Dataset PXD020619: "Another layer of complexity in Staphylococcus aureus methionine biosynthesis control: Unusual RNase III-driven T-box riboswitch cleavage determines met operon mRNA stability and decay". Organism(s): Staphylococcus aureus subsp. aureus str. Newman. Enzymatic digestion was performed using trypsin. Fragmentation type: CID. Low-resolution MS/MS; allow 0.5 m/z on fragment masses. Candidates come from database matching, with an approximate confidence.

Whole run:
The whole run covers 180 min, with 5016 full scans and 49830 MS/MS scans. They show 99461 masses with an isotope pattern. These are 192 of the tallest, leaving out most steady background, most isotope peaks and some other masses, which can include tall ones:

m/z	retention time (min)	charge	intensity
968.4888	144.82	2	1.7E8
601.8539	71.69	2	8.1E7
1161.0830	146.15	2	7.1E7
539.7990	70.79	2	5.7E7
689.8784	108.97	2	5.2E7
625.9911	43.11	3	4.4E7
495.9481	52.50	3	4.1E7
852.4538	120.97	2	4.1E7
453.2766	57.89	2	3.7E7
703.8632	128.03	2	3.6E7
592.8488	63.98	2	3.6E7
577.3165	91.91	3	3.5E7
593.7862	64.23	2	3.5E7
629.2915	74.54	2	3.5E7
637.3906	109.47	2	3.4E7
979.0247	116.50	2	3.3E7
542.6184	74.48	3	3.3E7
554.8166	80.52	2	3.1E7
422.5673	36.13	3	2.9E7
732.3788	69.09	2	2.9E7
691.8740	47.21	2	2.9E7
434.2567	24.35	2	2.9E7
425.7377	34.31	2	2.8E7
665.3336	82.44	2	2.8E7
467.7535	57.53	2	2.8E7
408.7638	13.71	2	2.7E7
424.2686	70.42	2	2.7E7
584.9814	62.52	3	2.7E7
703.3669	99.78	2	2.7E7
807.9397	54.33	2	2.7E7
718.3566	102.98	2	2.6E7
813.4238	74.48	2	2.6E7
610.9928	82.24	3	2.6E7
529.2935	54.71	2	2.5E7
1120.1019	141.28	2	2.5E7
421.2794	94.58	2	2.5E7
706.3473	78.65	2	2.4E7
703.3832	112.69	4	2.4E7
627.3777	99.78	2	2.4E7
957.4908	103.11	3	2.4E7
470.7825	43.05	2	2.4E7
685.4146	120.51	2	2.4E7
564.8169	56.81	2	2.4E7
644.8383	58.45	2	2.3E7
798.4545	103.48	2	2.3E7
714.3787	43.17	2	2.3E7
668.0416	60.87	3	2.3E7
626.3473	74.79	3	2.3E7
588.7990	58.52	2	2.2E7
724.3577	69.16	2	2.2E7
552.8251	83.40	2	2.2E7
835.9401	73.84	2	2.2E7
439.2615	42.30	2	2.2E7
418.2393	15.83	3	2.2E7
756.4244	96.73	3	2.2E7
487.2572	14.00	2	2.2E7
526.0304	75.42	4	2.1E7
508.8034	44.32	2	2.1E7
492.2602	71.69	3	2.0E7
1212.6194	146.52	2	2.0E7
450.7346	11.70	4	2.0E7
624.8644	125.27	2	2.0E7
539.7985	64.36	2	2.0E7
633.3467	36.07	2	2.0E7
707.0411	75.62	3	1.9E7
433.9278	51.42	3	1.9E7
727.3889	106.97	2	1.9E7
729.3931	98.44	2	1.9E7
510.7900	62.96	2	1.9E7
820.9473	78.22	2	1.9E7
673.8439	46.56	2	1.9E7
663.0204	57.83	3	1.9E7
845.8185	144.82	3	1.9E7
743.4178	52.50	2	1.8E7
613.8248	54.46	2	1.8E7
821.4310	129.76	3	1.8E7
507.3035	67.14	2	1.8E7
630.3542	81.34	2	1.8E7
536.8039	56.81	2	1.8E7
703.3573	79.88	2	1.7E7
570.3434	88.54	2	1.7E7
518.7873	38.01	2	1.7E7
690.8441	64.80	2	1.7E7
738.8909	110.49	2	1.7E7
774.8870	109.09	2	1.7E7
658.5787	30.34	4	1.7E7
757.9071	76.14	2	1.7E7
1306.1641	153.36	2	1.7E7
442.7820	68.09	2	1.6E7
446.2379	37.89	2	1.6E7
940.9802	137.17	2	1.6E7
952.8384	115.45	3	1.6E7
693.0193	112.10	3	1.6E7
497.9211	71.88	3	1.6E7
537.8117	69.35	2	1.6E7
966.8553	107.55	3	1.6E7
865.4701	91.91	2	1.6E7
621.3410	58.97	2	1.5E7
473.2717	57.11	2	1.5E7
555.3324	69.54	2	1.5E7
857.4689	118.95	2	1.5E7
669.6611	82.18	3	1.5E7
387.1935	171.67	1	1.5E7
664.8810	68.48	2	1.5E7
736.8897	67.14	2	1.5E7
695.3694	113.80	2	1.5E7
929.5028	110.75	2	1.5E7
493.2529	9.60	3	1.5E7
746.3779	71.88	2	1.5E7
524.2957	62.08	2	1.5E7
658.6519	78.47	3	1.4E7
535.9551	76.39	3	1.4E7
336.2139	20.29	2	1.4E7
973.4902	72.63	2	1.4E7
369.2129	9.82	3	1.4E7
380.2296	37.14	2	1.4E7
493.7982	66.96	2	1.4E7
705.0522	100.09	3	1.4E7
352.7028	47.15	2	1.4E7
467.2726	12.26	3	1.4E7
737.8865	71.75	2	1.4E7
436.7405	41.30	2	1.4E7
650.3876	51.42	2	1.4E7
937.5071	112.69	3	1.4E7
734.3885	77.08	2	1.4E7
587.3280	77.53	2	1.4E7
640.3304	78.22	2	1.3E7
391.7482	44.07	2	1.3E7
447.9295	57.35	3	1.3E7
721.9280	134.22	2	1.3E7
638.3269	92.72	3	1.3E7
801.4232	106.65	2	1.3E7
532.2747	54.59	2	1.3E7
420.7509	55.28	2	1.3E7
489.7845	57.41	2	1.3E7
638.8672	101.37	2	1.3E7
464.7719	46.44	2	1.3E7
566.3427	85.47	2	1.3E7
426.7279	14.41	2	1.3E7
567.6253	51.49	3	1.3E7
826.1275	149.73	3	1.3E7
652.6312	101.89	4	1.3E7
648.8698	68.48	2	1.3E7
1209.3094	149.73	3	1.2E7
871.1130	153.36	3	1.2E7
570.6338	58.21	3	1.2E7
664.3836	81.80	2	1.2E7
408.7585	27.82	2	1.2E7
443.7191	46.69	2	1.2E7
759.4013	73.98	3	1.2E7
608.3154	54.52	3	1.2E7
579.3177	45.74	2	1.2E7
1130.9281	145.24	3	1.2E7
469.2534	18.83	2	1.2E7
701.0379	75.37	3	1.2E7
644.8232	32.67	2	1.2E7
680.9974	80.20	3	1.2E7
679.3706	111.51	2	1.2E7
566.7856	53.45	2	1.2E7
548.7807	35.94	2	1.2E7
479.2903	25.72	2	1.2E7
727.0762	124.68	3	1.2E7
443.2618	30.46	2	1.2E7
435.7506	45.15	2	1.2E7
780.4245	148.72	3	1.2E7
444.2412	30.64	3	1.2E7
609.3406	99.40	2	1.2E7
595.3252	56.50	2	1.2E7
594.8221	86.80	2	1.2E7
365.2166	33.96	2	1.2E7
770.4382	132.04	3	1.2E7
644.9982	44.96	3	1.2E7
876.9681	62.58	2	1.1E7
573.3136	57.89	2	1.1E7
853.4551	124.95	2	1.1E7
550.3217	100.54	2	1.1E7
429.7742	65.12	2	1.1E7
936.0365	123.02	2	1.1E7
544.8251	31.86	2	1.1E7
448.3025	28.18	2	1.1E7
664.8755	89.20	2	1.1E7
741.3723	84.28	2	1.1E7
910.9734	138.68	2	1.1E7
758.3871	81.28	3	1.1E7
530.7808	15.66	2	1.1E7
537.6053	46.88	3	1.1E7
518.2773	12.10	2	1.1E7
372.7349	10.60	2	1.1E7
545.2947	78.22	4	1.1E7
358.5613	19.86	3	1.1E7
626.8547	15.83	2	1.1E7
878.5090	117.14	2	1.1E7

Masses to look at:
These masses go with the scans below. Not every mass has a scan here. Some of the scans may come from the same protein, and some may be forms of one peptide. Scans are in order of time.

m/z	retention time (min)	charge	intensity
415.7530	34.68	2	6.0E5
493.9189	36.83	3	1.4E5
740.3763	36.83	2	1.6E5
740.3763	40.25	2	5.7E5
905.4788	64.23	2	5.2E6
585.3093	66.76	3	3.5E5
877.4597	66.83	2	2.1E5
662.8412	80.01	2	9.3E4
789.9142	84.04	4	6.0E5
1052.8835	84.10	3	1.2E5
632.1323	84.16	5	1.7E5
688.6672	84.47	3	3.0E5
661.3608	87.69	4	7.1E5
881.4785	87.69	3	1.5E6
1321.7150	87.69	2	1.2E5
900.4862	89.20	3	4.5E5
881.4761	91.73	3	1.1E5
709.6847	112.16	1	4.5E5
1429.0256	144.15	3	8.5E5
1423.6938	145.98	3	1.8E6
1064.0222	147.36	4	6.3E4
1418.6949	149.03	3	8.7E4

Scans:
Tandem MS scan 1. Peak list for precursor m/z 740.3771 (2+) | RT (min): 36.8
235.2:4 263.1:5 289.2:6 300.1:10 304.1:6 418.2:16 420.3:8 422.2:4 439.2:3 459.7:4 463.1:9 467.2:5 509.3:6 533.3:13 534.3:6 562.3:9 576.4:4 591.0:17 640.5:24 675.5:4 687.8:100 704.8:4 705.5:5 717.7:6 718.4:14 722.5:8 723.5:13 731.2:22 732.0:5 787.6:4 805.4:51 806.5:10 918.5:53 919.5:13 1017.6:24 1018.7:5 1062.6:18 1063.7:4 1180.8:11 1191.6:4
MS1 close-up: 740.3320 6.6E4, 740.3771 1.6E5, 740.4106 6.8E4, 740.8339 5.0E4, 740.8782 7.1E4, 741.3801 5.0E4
Sequences that fit:
  AEVYVLSK(cam)DEGGR [85%]
  AEVYVLSKD(cam)EGGR [5%]
The site of the modification is ambiguous.
Protein: Elongation factor Tu (tuf, A6QEK0)
Ion assignments for the leading candidate: 289.2 (y3), 418.2 (y4), 533.3 (y5), 718.4 (y6), 805.4 (y7), 918.5 (y8), 1017.6 (y9), 509.3 (y9++), 1180.8 (y10), 591.0 (y10++), 640.5 (y11++), 300.1 (b3), 463.1 (b4), 562.3 (b5), 675.5 (b6), 1062.6 (b9), 1191.6 (b10), 787.6 (y7-H2O), 731.2 (prec-H2O++), 806.5 (y7 M+1), 919.5 (y8 M+1), 1018.7 (y9 M+1), 1063.7 (b9 M+1)

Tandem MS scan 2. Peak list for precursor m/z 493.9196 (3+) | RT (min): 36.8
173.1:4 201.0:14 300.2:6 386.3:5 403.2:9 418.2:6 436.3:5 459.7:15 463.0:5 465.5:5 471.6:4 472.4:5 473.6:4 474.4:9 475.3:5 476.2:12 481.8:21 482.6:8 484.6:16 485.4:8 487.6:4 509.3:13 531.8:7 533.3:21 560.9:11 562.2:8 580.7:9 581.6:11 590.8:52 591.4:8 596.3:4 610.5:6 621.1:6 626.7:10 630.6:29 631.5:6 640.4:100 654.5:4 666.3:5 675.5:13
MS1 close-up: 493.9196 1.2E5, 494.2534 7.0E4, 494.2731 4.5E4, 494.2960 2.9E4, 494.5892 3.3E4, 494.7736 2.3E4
Same neutral mass as scan 1, at another charge and at about the same time. The peaks in common include that scan's b3, b5, b6, y4, y5, y9++, y10++ and y11++.
Sequences that fit:
  AEVYVLSK(cam)DEGGR [70%]
  none of these [30%]
Protein: Elongation factor Tu (tuf, A6QEK0), if the peptide is right
Ion assignments: 418.2 (y4), 533.3 (y5), 403.2 (y7++), 459.7 (y8++), 509.3 (y9++), 590.8 (y10++), 640.4 (y11++), 201.0 (b2), 300.2 (b3), 562.2 (b5), 675.5 (b6), 474.4 (b8++), 531.8 (b9++), 596.3 (b10++), 173.1 (a2)

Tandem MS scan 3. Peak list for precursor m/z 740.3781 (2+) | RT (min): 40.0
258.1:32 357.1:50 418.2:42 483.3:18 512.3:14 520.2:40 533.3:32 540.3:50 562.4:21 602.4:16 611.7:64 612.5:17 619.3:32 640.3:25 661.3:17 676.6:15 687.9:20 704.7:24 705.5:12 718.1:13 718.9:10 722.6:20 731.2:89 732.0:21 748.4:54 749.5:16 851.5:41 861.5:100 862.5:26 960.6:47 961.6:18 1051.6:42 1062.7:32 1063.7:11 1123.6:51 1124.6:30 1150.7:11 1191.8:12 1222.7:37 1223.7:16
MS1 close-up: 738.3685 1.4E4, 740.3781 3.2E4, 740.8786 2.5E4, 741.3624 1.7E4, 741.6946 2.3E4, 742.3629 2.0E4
The same precursor as scan 1, but 3 min later. A modification may sit on another residue here, which would move the fragments between the two sites. The peaks in common include that scan's b9, b10, y4 and y5.
Sequences that fit:
  (cam)-AEVYVLSKDEGGR [55%]
  AE(cam)VYVLSKDEGGR [15%]
  none of these [30%]
The site of the modification is ambiguous.
Protein: Elongation factor Tu (tuf, A6QEK0), if the peptide is right
Ion assignments for the leading candidate: 418.2 (y4), 533.3 (y5), 661.3 (y6), 748.4 (y7), 861.5 (y8), 960.6 (y9), 1123.6 (y10), 562.4 (y10++), 1222.7 (y11), 611.7 (y11++), 676.6 (y12++), 258.1 (b2), 357.1 (b3), 520.2 (b4), 619.3 (b5), 1062.7 (b9), 1191.8 (b10), 731.2 (prec-H2O++), 749.5 (y7 M+1), 862.5 (y8 M+1), 961.6 (y9 M+1), 1063.7 (b9 M+1), 1124.6 (y10 M+1), 1223.7 (y11 M+1)

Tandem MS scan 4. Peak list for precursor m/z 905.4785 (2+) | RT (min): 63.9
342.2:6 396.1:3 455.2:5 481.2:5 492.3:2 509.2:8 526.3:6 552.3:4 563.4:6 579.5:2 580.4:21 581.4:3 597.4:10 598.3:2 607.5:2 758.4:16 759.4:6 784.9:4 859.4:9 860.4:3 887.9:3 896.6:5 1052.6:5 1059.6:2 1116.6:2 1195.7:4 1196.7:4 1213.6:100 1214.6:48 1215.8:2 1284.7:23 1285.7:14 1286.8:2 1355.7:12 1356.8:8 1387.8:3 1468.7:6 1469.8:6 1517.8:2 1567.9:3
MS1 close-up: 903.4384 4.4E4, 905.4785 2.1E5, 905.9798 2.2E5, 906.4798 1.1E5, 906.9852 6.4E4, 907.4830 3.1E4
Sequences that fit:
  (cam)-GQVLAAPGSITPHTEFK [60%]
  none of these [40%]
Protein: Elongation factor Tu (tuf, A6QEK0), if the peptide is right
Ion assignments: 758.4 (y6), 859.4 (y7), 1059.6 (y9), 1116.6 (y10), 1213.6 (y11), 607.5 (y11++), 1284.7 (y12), 1355.7 (y13), 1468.7 (y14), 1567.9 (y15), 342.2 (b3), 455.2 (b4), 526.3 (b5), 597.4 (b6), 1052.6 (b11), 1387.8 (b14), 1195.7 (y11-H2O), 1196.7 (y11-NH3), 509.2 (b5-NH3), 580.4 (b6-NH3), 896.6 (prec-H2O++), 581.4 (b6-NH3 M+1), 598.3 (b6 M+1), 759.4 (y6 M+1), 860.4 (y7 M+1), 1214.6 (y11 M+1), 1285.7 (y12 M+1), 1356.8 (y13 M+1), 1469.8 (y14 M+1)

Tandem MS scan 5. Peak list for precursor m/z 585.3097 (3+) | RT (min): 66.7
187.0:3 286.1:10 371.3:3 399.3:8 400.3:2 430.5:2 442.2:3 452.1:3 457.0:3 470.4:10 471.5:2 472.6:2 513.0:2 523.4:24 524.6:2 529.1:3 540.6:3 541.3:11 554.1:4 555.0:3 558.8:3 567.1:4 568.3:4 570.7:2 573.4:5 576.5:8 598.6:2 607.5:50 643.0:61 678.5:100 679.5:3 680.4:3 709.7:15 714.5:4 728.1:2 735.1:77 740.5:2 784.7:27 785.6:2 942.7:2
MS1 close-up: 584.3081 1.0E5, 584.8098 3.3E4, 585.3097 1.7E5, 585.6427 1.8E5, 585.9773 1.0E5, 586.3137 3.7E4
Sequences that fit:
  GQ(deam)VLAAPGSITPHTEFK [95%]
Protein: Elongation factor Tu (tuf, A6QEK0)
Ion assignments: 558.8 (y10++), 607.5 (y11++), 643.0 (y12++), 678.5 (y13++), 735.1 (y14++), 784.7 (y15++), 187.0 (b2), 286.1 (b3), 399.3 (b4), 470.4 (b5), 541.3 (b6), 523.4 (y15+++ or b6-H2O), 400.3 (b4 M+1), 471.5 (b5 M+1)

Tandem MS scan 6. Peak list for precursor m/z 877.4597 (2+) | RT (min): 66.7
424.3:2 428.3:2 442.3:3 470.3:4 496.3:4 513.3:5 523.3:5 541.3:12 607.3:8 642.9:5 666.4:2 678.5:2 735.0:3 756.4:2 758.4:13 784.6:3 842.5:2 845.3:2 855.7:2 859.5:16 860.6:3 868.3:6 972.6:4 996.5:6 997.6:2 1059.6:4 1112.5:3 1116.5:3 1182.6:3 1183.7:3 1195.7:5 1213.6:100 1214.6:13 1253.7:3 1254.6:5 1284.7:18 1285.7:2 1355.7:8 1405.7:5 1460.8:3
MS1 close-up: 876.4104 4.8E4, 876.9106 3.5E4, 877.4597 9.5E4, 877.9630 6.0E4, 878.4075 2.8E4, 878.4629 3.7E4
The same neutral mass as scan 5, in a different charge state and at about the same time. Recurring here: scan 5's b5, b6, y12++, y14++ and y15++.
Sequences that fit:
  GQ(deam)VLAAPGSITPHTEFK [95%]
Protein: Elongation factor Tu (tuf, A6QEK0)
Ion assignments: 758.4 (y6), 859.5 (y7), 972.6 (y8), 1059.6 (y9), 1116.5 (y10), 1213.6 (y11), 1284.7 (y12), 642.9 (y12++), 1355.7 (y13), 735.0 (y14++), 784.6 (y15++), 470.3 (b5), 541.3 (b6), 996.5 (b11), 666.4 (b14++), 1460.8 (b15), 842.5 (y7-NH3), 1195.7 (y11-H2O), 523.3 (b6-H2O), 442.3 (a5), 513.3 (a6), 860.6 (y7 M+1), 997.6 (b11 M+1), 1214.6 (y11 M+1), 1285.7 (y12 M+1)

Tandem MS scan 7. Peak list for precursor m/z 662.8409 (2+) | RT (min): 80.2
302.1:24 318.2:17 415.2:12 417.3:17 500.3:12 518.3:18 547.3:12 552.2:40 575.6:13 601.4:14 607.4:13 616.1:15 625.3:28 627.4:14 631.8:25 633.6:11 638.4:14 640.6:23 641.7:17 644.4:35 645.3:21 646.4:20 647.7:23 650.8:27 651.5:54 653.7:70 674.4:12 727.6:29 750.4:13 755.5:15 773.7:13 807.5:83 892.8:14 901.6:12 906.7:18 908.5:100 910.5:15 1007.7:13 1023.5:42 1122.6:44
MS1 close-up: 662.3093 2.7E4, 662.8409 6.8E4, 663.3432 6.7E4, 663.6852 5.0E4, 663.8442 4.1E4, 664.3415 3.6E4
Sequences that fit:
  TTDVTGVVHLPEG [99%]
Protein: Elongation factor Tu (tuf, A6QEK0)
Ion assignments: 302.1 (y3), 415.2 (y4), 552.2 (y5), 651.5 (y6), 750.4 (y7), 807.5 (y8), 908.5 (y9), 1007.7 (y10), 1122.6 (y11), 318.2 (b3), 417.3 (b4), 518.3 (b5), 674.4 (b7), 910.5 (b9), 1023.5 (b10), 500.3 (b5-H2O), 755.5 (b8-H2O), 653.7 (prec-H2O++)

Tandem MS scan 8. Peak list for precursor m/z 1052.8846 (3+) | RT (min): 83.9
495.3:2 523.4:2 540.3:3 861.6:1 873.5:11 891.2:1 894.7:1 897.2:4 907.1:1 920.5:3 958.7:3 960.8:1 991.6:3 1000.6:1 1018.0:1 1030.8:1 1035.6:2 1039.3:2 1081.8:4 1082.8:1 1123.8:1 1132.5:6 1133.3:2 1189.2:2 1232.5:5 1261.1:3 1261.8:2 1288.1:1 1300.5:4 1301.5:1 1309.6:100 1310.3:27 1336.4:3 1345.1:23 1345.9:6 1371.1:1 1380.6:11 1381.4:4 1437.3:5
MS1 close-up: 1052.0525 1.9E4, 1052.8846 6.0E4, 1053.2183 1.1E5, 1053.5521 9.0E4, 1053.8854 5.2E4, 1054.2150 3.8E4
Sequences that fit:
  GQVLAAPGSITPHTEFKAEVYVLSKDEGGR [90%]
Protein: Elongation factor Tu (tuf, A6QEK0)
Ion assignments: 1081.8 (y19++), 1132.5 (y20++), 1232.5 (y22++), 1261.1 (y23++), 1309.6 (y24++), 873.5 (y24+++), 1345.1 (y25++), 897.2 (y25+++), 1380.6 (y26++), 920.5 (y26+++), 540.3 (b6)

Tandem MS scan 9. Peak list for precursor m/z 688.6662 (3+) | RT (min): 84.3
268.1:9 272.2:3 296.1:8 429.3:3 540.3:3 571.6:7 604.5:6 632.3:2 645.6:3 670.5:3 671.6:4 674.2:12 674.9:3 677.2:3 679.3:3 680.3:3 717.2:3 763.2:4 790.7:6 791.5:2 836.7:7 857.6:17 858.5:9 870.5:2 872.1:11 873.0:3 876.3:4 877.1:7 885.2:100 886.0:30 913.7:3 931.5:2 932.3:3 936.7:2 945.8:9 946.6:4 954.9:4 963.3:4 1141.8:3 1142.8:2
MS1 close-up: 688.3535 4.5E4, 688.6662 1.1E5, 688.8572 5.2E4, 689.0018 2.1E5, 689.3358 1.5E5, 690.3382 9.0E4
Sequences that fit:
  (cam)-HTPFFSNYRPQFYFR [50%]
  H(cam)TPFFSNYRPQFYFR [20%]
  none of these [30%]
The site of the modification is ambiguous.
Protein: Elongation factor Tu (tuf, A6QEK0), if the peptide is right
Ion assignments for the leading candidate: 632.3 (y4), 857.6 (y6), 429.3 (y6++), 763.2 (y11++), 836.7 (y12++), 885.2 (y13++), 296.1 (b2), 540.3 (b4), 604.5 (b9++), 872.1 (b13++), 945.8 (b14++), 268.1 (a2), 858.5 (y6 M+1)

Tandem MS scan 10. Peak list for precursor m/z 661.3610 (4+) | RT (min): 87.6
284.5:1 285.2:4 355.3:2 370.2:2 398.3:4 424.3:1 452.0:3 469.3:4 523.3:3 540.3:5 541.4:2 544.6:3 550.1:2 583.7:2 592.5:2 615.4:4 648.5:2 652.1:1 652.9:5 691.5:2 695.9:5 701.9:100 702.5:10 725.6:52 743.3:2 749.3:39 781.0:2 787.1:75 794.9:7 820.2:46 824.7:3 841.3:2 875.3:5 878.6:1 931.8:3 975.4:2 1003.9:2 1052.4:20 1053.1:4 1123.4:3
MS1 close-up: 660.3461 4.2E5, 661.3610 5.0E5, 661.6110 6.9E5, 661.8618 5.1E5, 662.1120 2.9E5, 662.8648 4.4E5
Compared with scan 8, this peptide measures about 514.22 Da lighter. Recurring here: that scan's b6. Shifted by that mass, divided by the ion's charge: that scan's y19++ to 824.7 (y14++ here), y20++ to 875.3 (y15++ here), y24++ to 1052.4 (y19++ here), y24+++ to 701.9 (y19+++ here), y25+++ to 725.6 (y20+++ here).
Sequences that fit:
  GQVLAAPGSITPHTEFKAEVYVLSK [99%]
Protein: Elongation factor Tu (tuf, A6QEK0)
Ion assignments: 824.7 (y14++), 875.3 (y15++), 931.8 (y16++), 1052.4 (y19++), 701.9 (y19+++), 725.6 (y20+++), 1123.4 (y21++), 749.3 (y21+++), 787.1 (y22+++), 820.2 (y23+++), 285.2 (b3), 398.3 (b4), 469.3 (b5), 540.3 (b6), 615.4 (b13++), 523.3 (b6-NH3), 541.4 (b6 M+1)

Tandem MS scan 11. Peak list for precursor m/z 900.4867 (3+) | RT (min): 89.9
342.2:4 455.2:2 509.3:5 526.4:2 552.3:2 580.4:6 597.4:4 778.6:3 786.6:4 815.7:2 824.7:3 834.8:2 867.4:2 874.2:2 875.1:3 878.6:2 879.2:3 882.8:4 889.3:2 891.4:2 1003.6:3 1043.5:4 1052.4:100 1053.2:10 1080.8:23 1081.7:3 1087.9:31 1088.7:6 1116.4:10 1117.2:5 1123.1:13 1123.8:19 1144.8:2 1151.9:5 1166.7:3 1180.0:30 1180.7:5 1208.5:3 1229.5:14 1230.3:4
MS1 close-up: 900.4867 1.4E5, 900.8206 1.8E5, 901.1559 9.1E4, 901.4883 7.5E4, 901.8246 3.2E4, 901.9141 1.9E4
Sequences that fit:
  (cam)-GQVLAAPGSITPHTEFKAEVYVLSK [35%]
  none of these [65%]
Protein: Elongation factor Tu (tuf, A6QEK0), if the peptide is right
Ion assignments: 824.7 (y14++), 875.1 (y15++), 1003.6 (y18++), 1087.9 (y20++), 1123.1 (y21++), 1180.0 (y22++), 1229.5 (y23++), 342.2 (b3), 455.2 (b4), 526.4 (b5), 597.4 (b6), 1166.7 (y10-NH3), 509.3 (b5-NH3), 580.4 (b6-NH3), 1052.4 (y19++ or b11)

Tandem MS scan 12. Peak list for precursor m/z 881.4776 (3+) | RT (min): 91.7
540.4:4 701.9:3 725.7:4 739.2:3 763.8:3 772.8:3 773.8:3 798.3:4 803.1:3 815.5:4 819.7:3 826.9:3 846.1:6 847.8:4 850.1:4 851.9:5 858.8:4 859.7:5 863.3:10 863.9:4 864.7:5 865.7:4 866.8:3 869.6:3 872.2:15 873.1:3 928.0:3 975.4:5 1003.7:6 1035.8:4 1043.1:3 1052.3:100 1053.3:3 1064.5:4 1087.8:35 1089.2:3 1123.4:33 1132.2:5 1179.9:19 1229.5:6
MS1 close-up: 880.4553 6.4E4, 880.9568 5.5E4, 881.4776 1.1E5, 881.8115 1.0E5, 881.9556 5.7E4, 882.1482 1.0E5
The same neutral mass as scan 10, at another charge, but 4 min later. The peaks in common include scan 10's b6, y19++ and y21++.
Sequences that fit:
  GQVLAAPGSITPHTEFKAEVYVLSK [90%]
Protein: Elongation factor Tu (tuf, A6QEK0)
Ion assignments: 1003.7 (y18++), 1052.3 (y19++), 1087.8 (y20++), 1123.4 (y21++), 1179.9 (y22++), 540.4 (b6)

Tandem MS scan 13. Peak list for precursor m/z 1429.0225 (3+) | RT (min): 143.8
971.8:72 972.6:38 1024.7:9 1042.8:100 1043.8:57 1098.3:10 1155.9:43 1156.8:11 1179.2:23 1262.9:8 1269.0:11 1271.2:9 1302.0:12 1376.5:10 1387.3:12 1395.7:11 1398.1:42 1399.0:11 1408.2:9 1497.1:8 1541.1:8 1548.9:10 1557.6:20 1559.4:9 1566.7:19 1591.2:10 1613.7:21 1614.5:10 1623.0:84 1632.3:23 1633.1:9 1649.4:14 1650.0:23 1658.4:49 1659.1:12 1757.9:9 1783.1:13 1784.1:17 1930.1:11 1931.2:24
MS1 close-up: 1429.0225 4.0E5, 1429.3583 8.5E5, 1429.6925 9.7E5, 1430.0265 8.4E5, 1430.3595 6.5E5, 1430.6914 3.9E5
Sequences that fit:
  TTDVTGVVHLPEGTEMVM(diox)PGDNVEM(ox)TVELIAPIAIEDGTR [10%]
  TTDVTGVVHLPEGTEM(diox)VMPGDNVEM(ox)TVELIAPIAIEDGTR [10%]
  TTDVTGVVHLPEGTEM(diox)VMP(ox)GDNVEMTVELIAPIAIEDGTR [10%]
  TTDVTGVVHLPEGTEM(diox)VM(ox)PGDNVEMTVELIAPIAIEDGTR [5%]
  none of these [65%]
The site of the modification is ambiguous.
Protein: Elongation factor Tu (tuf, A6QEK0), if the peptide is right
Ion assignments for the leading candidate: 971.8 (y9), 1042.8 (y10), 1155.9 (y11), 1269.0 (y12), 1398.1 (y13), 1497.1 (y14), 1930.1 (b18), 1271.2 (b24++), 1024.7 (y10-H2O), 1650.0 (b16-H2O), 1613.7 (b30-H2O++), 972.6 (y9 M+1), 1043.8 (y10 M+1), 1156.8 (y11 M+1), 1399.0 (y13 M+1)

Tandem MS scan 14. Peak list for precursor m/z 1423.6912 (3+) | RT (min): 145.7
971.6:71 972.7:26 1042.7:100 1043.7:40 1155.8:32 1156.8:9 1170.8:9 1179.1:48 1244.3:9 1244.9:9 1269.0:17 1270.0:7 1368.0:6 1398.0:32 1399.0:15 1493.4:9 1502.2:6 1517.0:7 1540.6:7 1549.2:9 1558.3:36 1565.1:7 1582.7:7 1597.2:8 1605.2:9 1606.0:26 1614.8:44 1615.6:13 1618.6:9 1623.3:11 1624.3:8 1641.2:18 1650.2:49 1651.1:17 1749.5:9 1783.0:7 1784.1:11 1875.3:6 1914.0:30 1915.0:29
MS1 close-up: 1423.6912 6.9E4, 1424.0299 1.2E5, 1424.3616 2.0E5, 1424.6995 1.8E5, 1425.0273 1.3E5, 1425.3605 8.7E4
Sequences that fit:
  TTDVTGVVHLPEGTEM(ox)VMPGDNVEM(ox)TVELIAPIAIEDGTR [40%]
  TTDVTGVVHLPEGTEMVM(ox)PGDNVEM(ox)TVELIAPIAIEDGTR [15%]
  none of these [45%]
The site of the modification is ambiguous.
Protein: Elongation factor Tu (tuf, A6QEK0), if the peptide is right
Ion assignments for the leading candidate: 971.6 (y9), 1042.7 (y10), 1155.8 (y11), 1269.0 (y12), 1398.0 (y13), 1179.1 (y22++), 1244.3 (y23++), 1783.0 (b17), 1914.0 (b18), 1650.2 (b31++), 1641.2 (b31-H2O++), 972.7 (y9 M+1), 1043.7 (y10 M+1), 1156.8 (y11 M+1), 1270.0 (y12 M+1), 1399.0 (y13 M+1), 1915.0 (b18 M+1)

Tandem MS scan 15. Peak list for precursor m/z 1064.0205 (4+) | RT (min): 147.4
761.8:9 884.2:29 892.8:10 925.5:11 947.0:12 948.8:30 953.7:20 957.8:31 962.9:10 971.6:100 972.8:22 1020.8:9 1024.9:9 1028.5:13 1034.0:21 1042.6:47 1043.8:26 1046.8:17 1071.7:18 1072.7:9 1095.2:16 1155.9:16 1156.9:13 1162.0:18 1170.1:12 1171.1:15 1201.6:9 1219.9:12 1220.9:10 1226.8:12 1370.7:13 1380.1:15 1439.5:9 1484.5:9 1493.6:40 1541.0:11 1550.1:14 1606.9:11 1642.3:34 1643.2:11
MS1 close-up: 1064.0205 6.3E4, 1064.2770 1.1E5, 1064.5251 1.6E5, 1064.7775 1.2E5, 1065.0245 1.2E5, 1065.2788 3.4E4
Sequences that fit:
  TTDVTGVVHLPEGTEMVM(ox)PGDNVEMTVELIAPIAIEDGTR [30%]
  TTDVTGVVHLPEGTEMVMPGDNVEM(ox)TVELIAPIAIEDGTR [15%]
  TTDVTGVVHLPEGTEM(ox)VMPGDNVEMTVELIAPIAIEDGTR [15%]
  none of these [40%]
The site of the modification is ambiguous.
Protein: Elongation factor Tu (tuf, A6QEK0), if the peptide is right
Ion assignments for the leading candidate: 971.6 (y9), 1042.6 (y10), 1155.9 (y11), 1171.1 (y22++), 884.2 (b17++), 957.8 (b18++), 1493.6 (b28++), 1550.1 (b29++), 953.7 (y9-H2O), 1484.5 (b28-H2O++), 1541.0 (b29-H2O++), 972.8 (y9 M+1), 1156.9 (y11 M+1)

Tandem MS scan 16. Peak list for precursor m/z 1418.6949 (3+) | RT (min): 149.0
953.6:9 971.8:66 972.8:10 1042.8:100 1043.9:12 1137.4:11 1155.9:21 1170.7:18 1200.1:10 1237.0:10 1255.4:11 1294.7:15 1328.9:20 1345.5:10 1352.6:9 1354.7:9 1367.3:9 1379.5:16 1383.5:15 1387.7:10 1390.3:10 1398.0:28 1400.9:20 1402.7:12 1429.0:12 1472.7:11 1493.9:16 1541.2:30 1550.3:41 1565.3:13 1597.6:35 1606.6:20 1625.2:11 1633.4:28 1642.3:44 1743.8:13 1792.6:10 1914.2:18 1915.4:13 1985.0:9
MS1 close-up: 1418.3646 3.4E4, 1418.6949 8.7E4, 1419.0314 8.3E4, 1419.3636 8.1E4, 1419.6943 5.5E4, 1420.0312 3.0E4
Sequences that fit:
  TTDVTGVVHLPEGTEM(ox)VMPGDN(deam)VEMTVELIAPIAIEDGTR [30%]
  TTDVTGVVHLPEGTEMVM(ox)PGDN(deam)VEMTVELIAPIAIEDGTR [15%]
  none of these [55%]
The site of the modification is ambiguous.
Protein: Elongation factor Tu (tuf, A6QEK0), if the peptide is right
Ion assignments for the leading candidate: 971.8 (y9), 1042.8 (y10), 1155.9 (y11), 1398.0 (y13), 1237.0 (y23++), 1914.2 (b18), 1493.9 (b28++), 1550.3 (b29++), 1642.3 (b31++), 953.6 (y9-H2O), 972.8 (y9 M+1), 1043.9 (y10 M+1)

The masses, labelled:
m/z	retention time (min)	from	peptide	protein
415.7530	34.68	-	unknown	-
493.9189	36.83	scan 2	AEVYVLSK(cam)DEGGR (uncertain)	tuf, if the peptide is right
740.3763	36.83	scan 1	AEVYVLSK(cam)DEGGR (site uncertain)	tuf
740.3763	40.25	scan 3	(cam)-AEVYVLSKDEGGR (uncertain)	tuf, if the peptide is right
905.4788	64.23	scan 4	(cam)-GQVLAAPGSITPHTEFK (uncertain)	tuf, if the peptide is right
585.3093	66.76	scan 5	GQ(deam)VLAAPGSITPHTEFK	tuf
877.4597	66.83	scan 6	GQ(deam)VLAAPGSITPHTEFK	tuf
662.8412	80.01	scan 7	TTDVTGVVHLPEG	tuf
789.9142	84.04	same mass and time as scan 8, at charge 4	GQVLAAPGSITPHTEFKAEVYVLSKDEGGR	tuf
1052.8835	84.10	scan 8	GQVLAAPGSITPHTEFKAEVYVLSKDEGGR	tuf
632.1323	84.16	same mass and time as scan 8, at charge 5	GQVLAAPGSITPHTEFKAEVYVLSKDEGGR	tuf
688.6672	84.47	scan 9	(cam)-HTPFFSNYRPQFYFR (only a guess)	tuf, if the peptide is right
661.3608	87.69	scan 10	GQVLAAPGSITPHTEFKAEVYVLSK	tuf
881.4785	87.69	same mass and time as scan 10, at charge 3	GQVLAAPGSITPHTEFKAEVYVLSK	tuf
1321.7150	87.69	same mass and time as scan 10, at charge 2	GQVLAAPGSITPHTEFKAEVYVLSK	tuf
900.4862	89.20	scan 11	(cam)-GQVLAAPGSITPHTEFKAEVYVLSK (only a guess)	tuf, if the peptide is right
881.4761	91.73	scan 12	GQVLAAPGSITPHTEFKAEVYVLSK	tuf
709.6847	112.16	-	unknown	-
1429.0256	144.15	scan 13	TTDVTGVVHLPEGTEMVM(diox)PGDNVEM(ox)TVELIAPIAIEDGTR (only a guess)	tuf, if the peptide is right
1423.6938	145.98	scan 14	TTDVTGVVHLPEGTEM(ox)VMPGDNVEM(ox)TVELIAPIAIEDGTR (only a guess)	tuf, if the peptide is right
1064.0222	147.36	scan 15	TTDVTGVVHLPEGTEMVM(ox)PGDNVEMTVELIAPIAIEDGTR (only a guess)	tuf, if the peptide is right
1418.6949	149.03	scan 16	TTDVTGVVHLPEGTEM(ox)VMPGDN(deam)VEMTVELIAPIAIEDGTR (only a guess)	tuf, if the peptide is right

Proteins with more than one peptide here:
- Scans 1, 5, 6, 7, 8, 10 and 12: 5 peptides of Elongation factor Tu (tuf, A6QEK0). These scans cover residues 290-319 and 335-347 of its 394 residues. Scans 2, 3, 4, 9, 11, 13, 14, 15 and 16 may belong here too.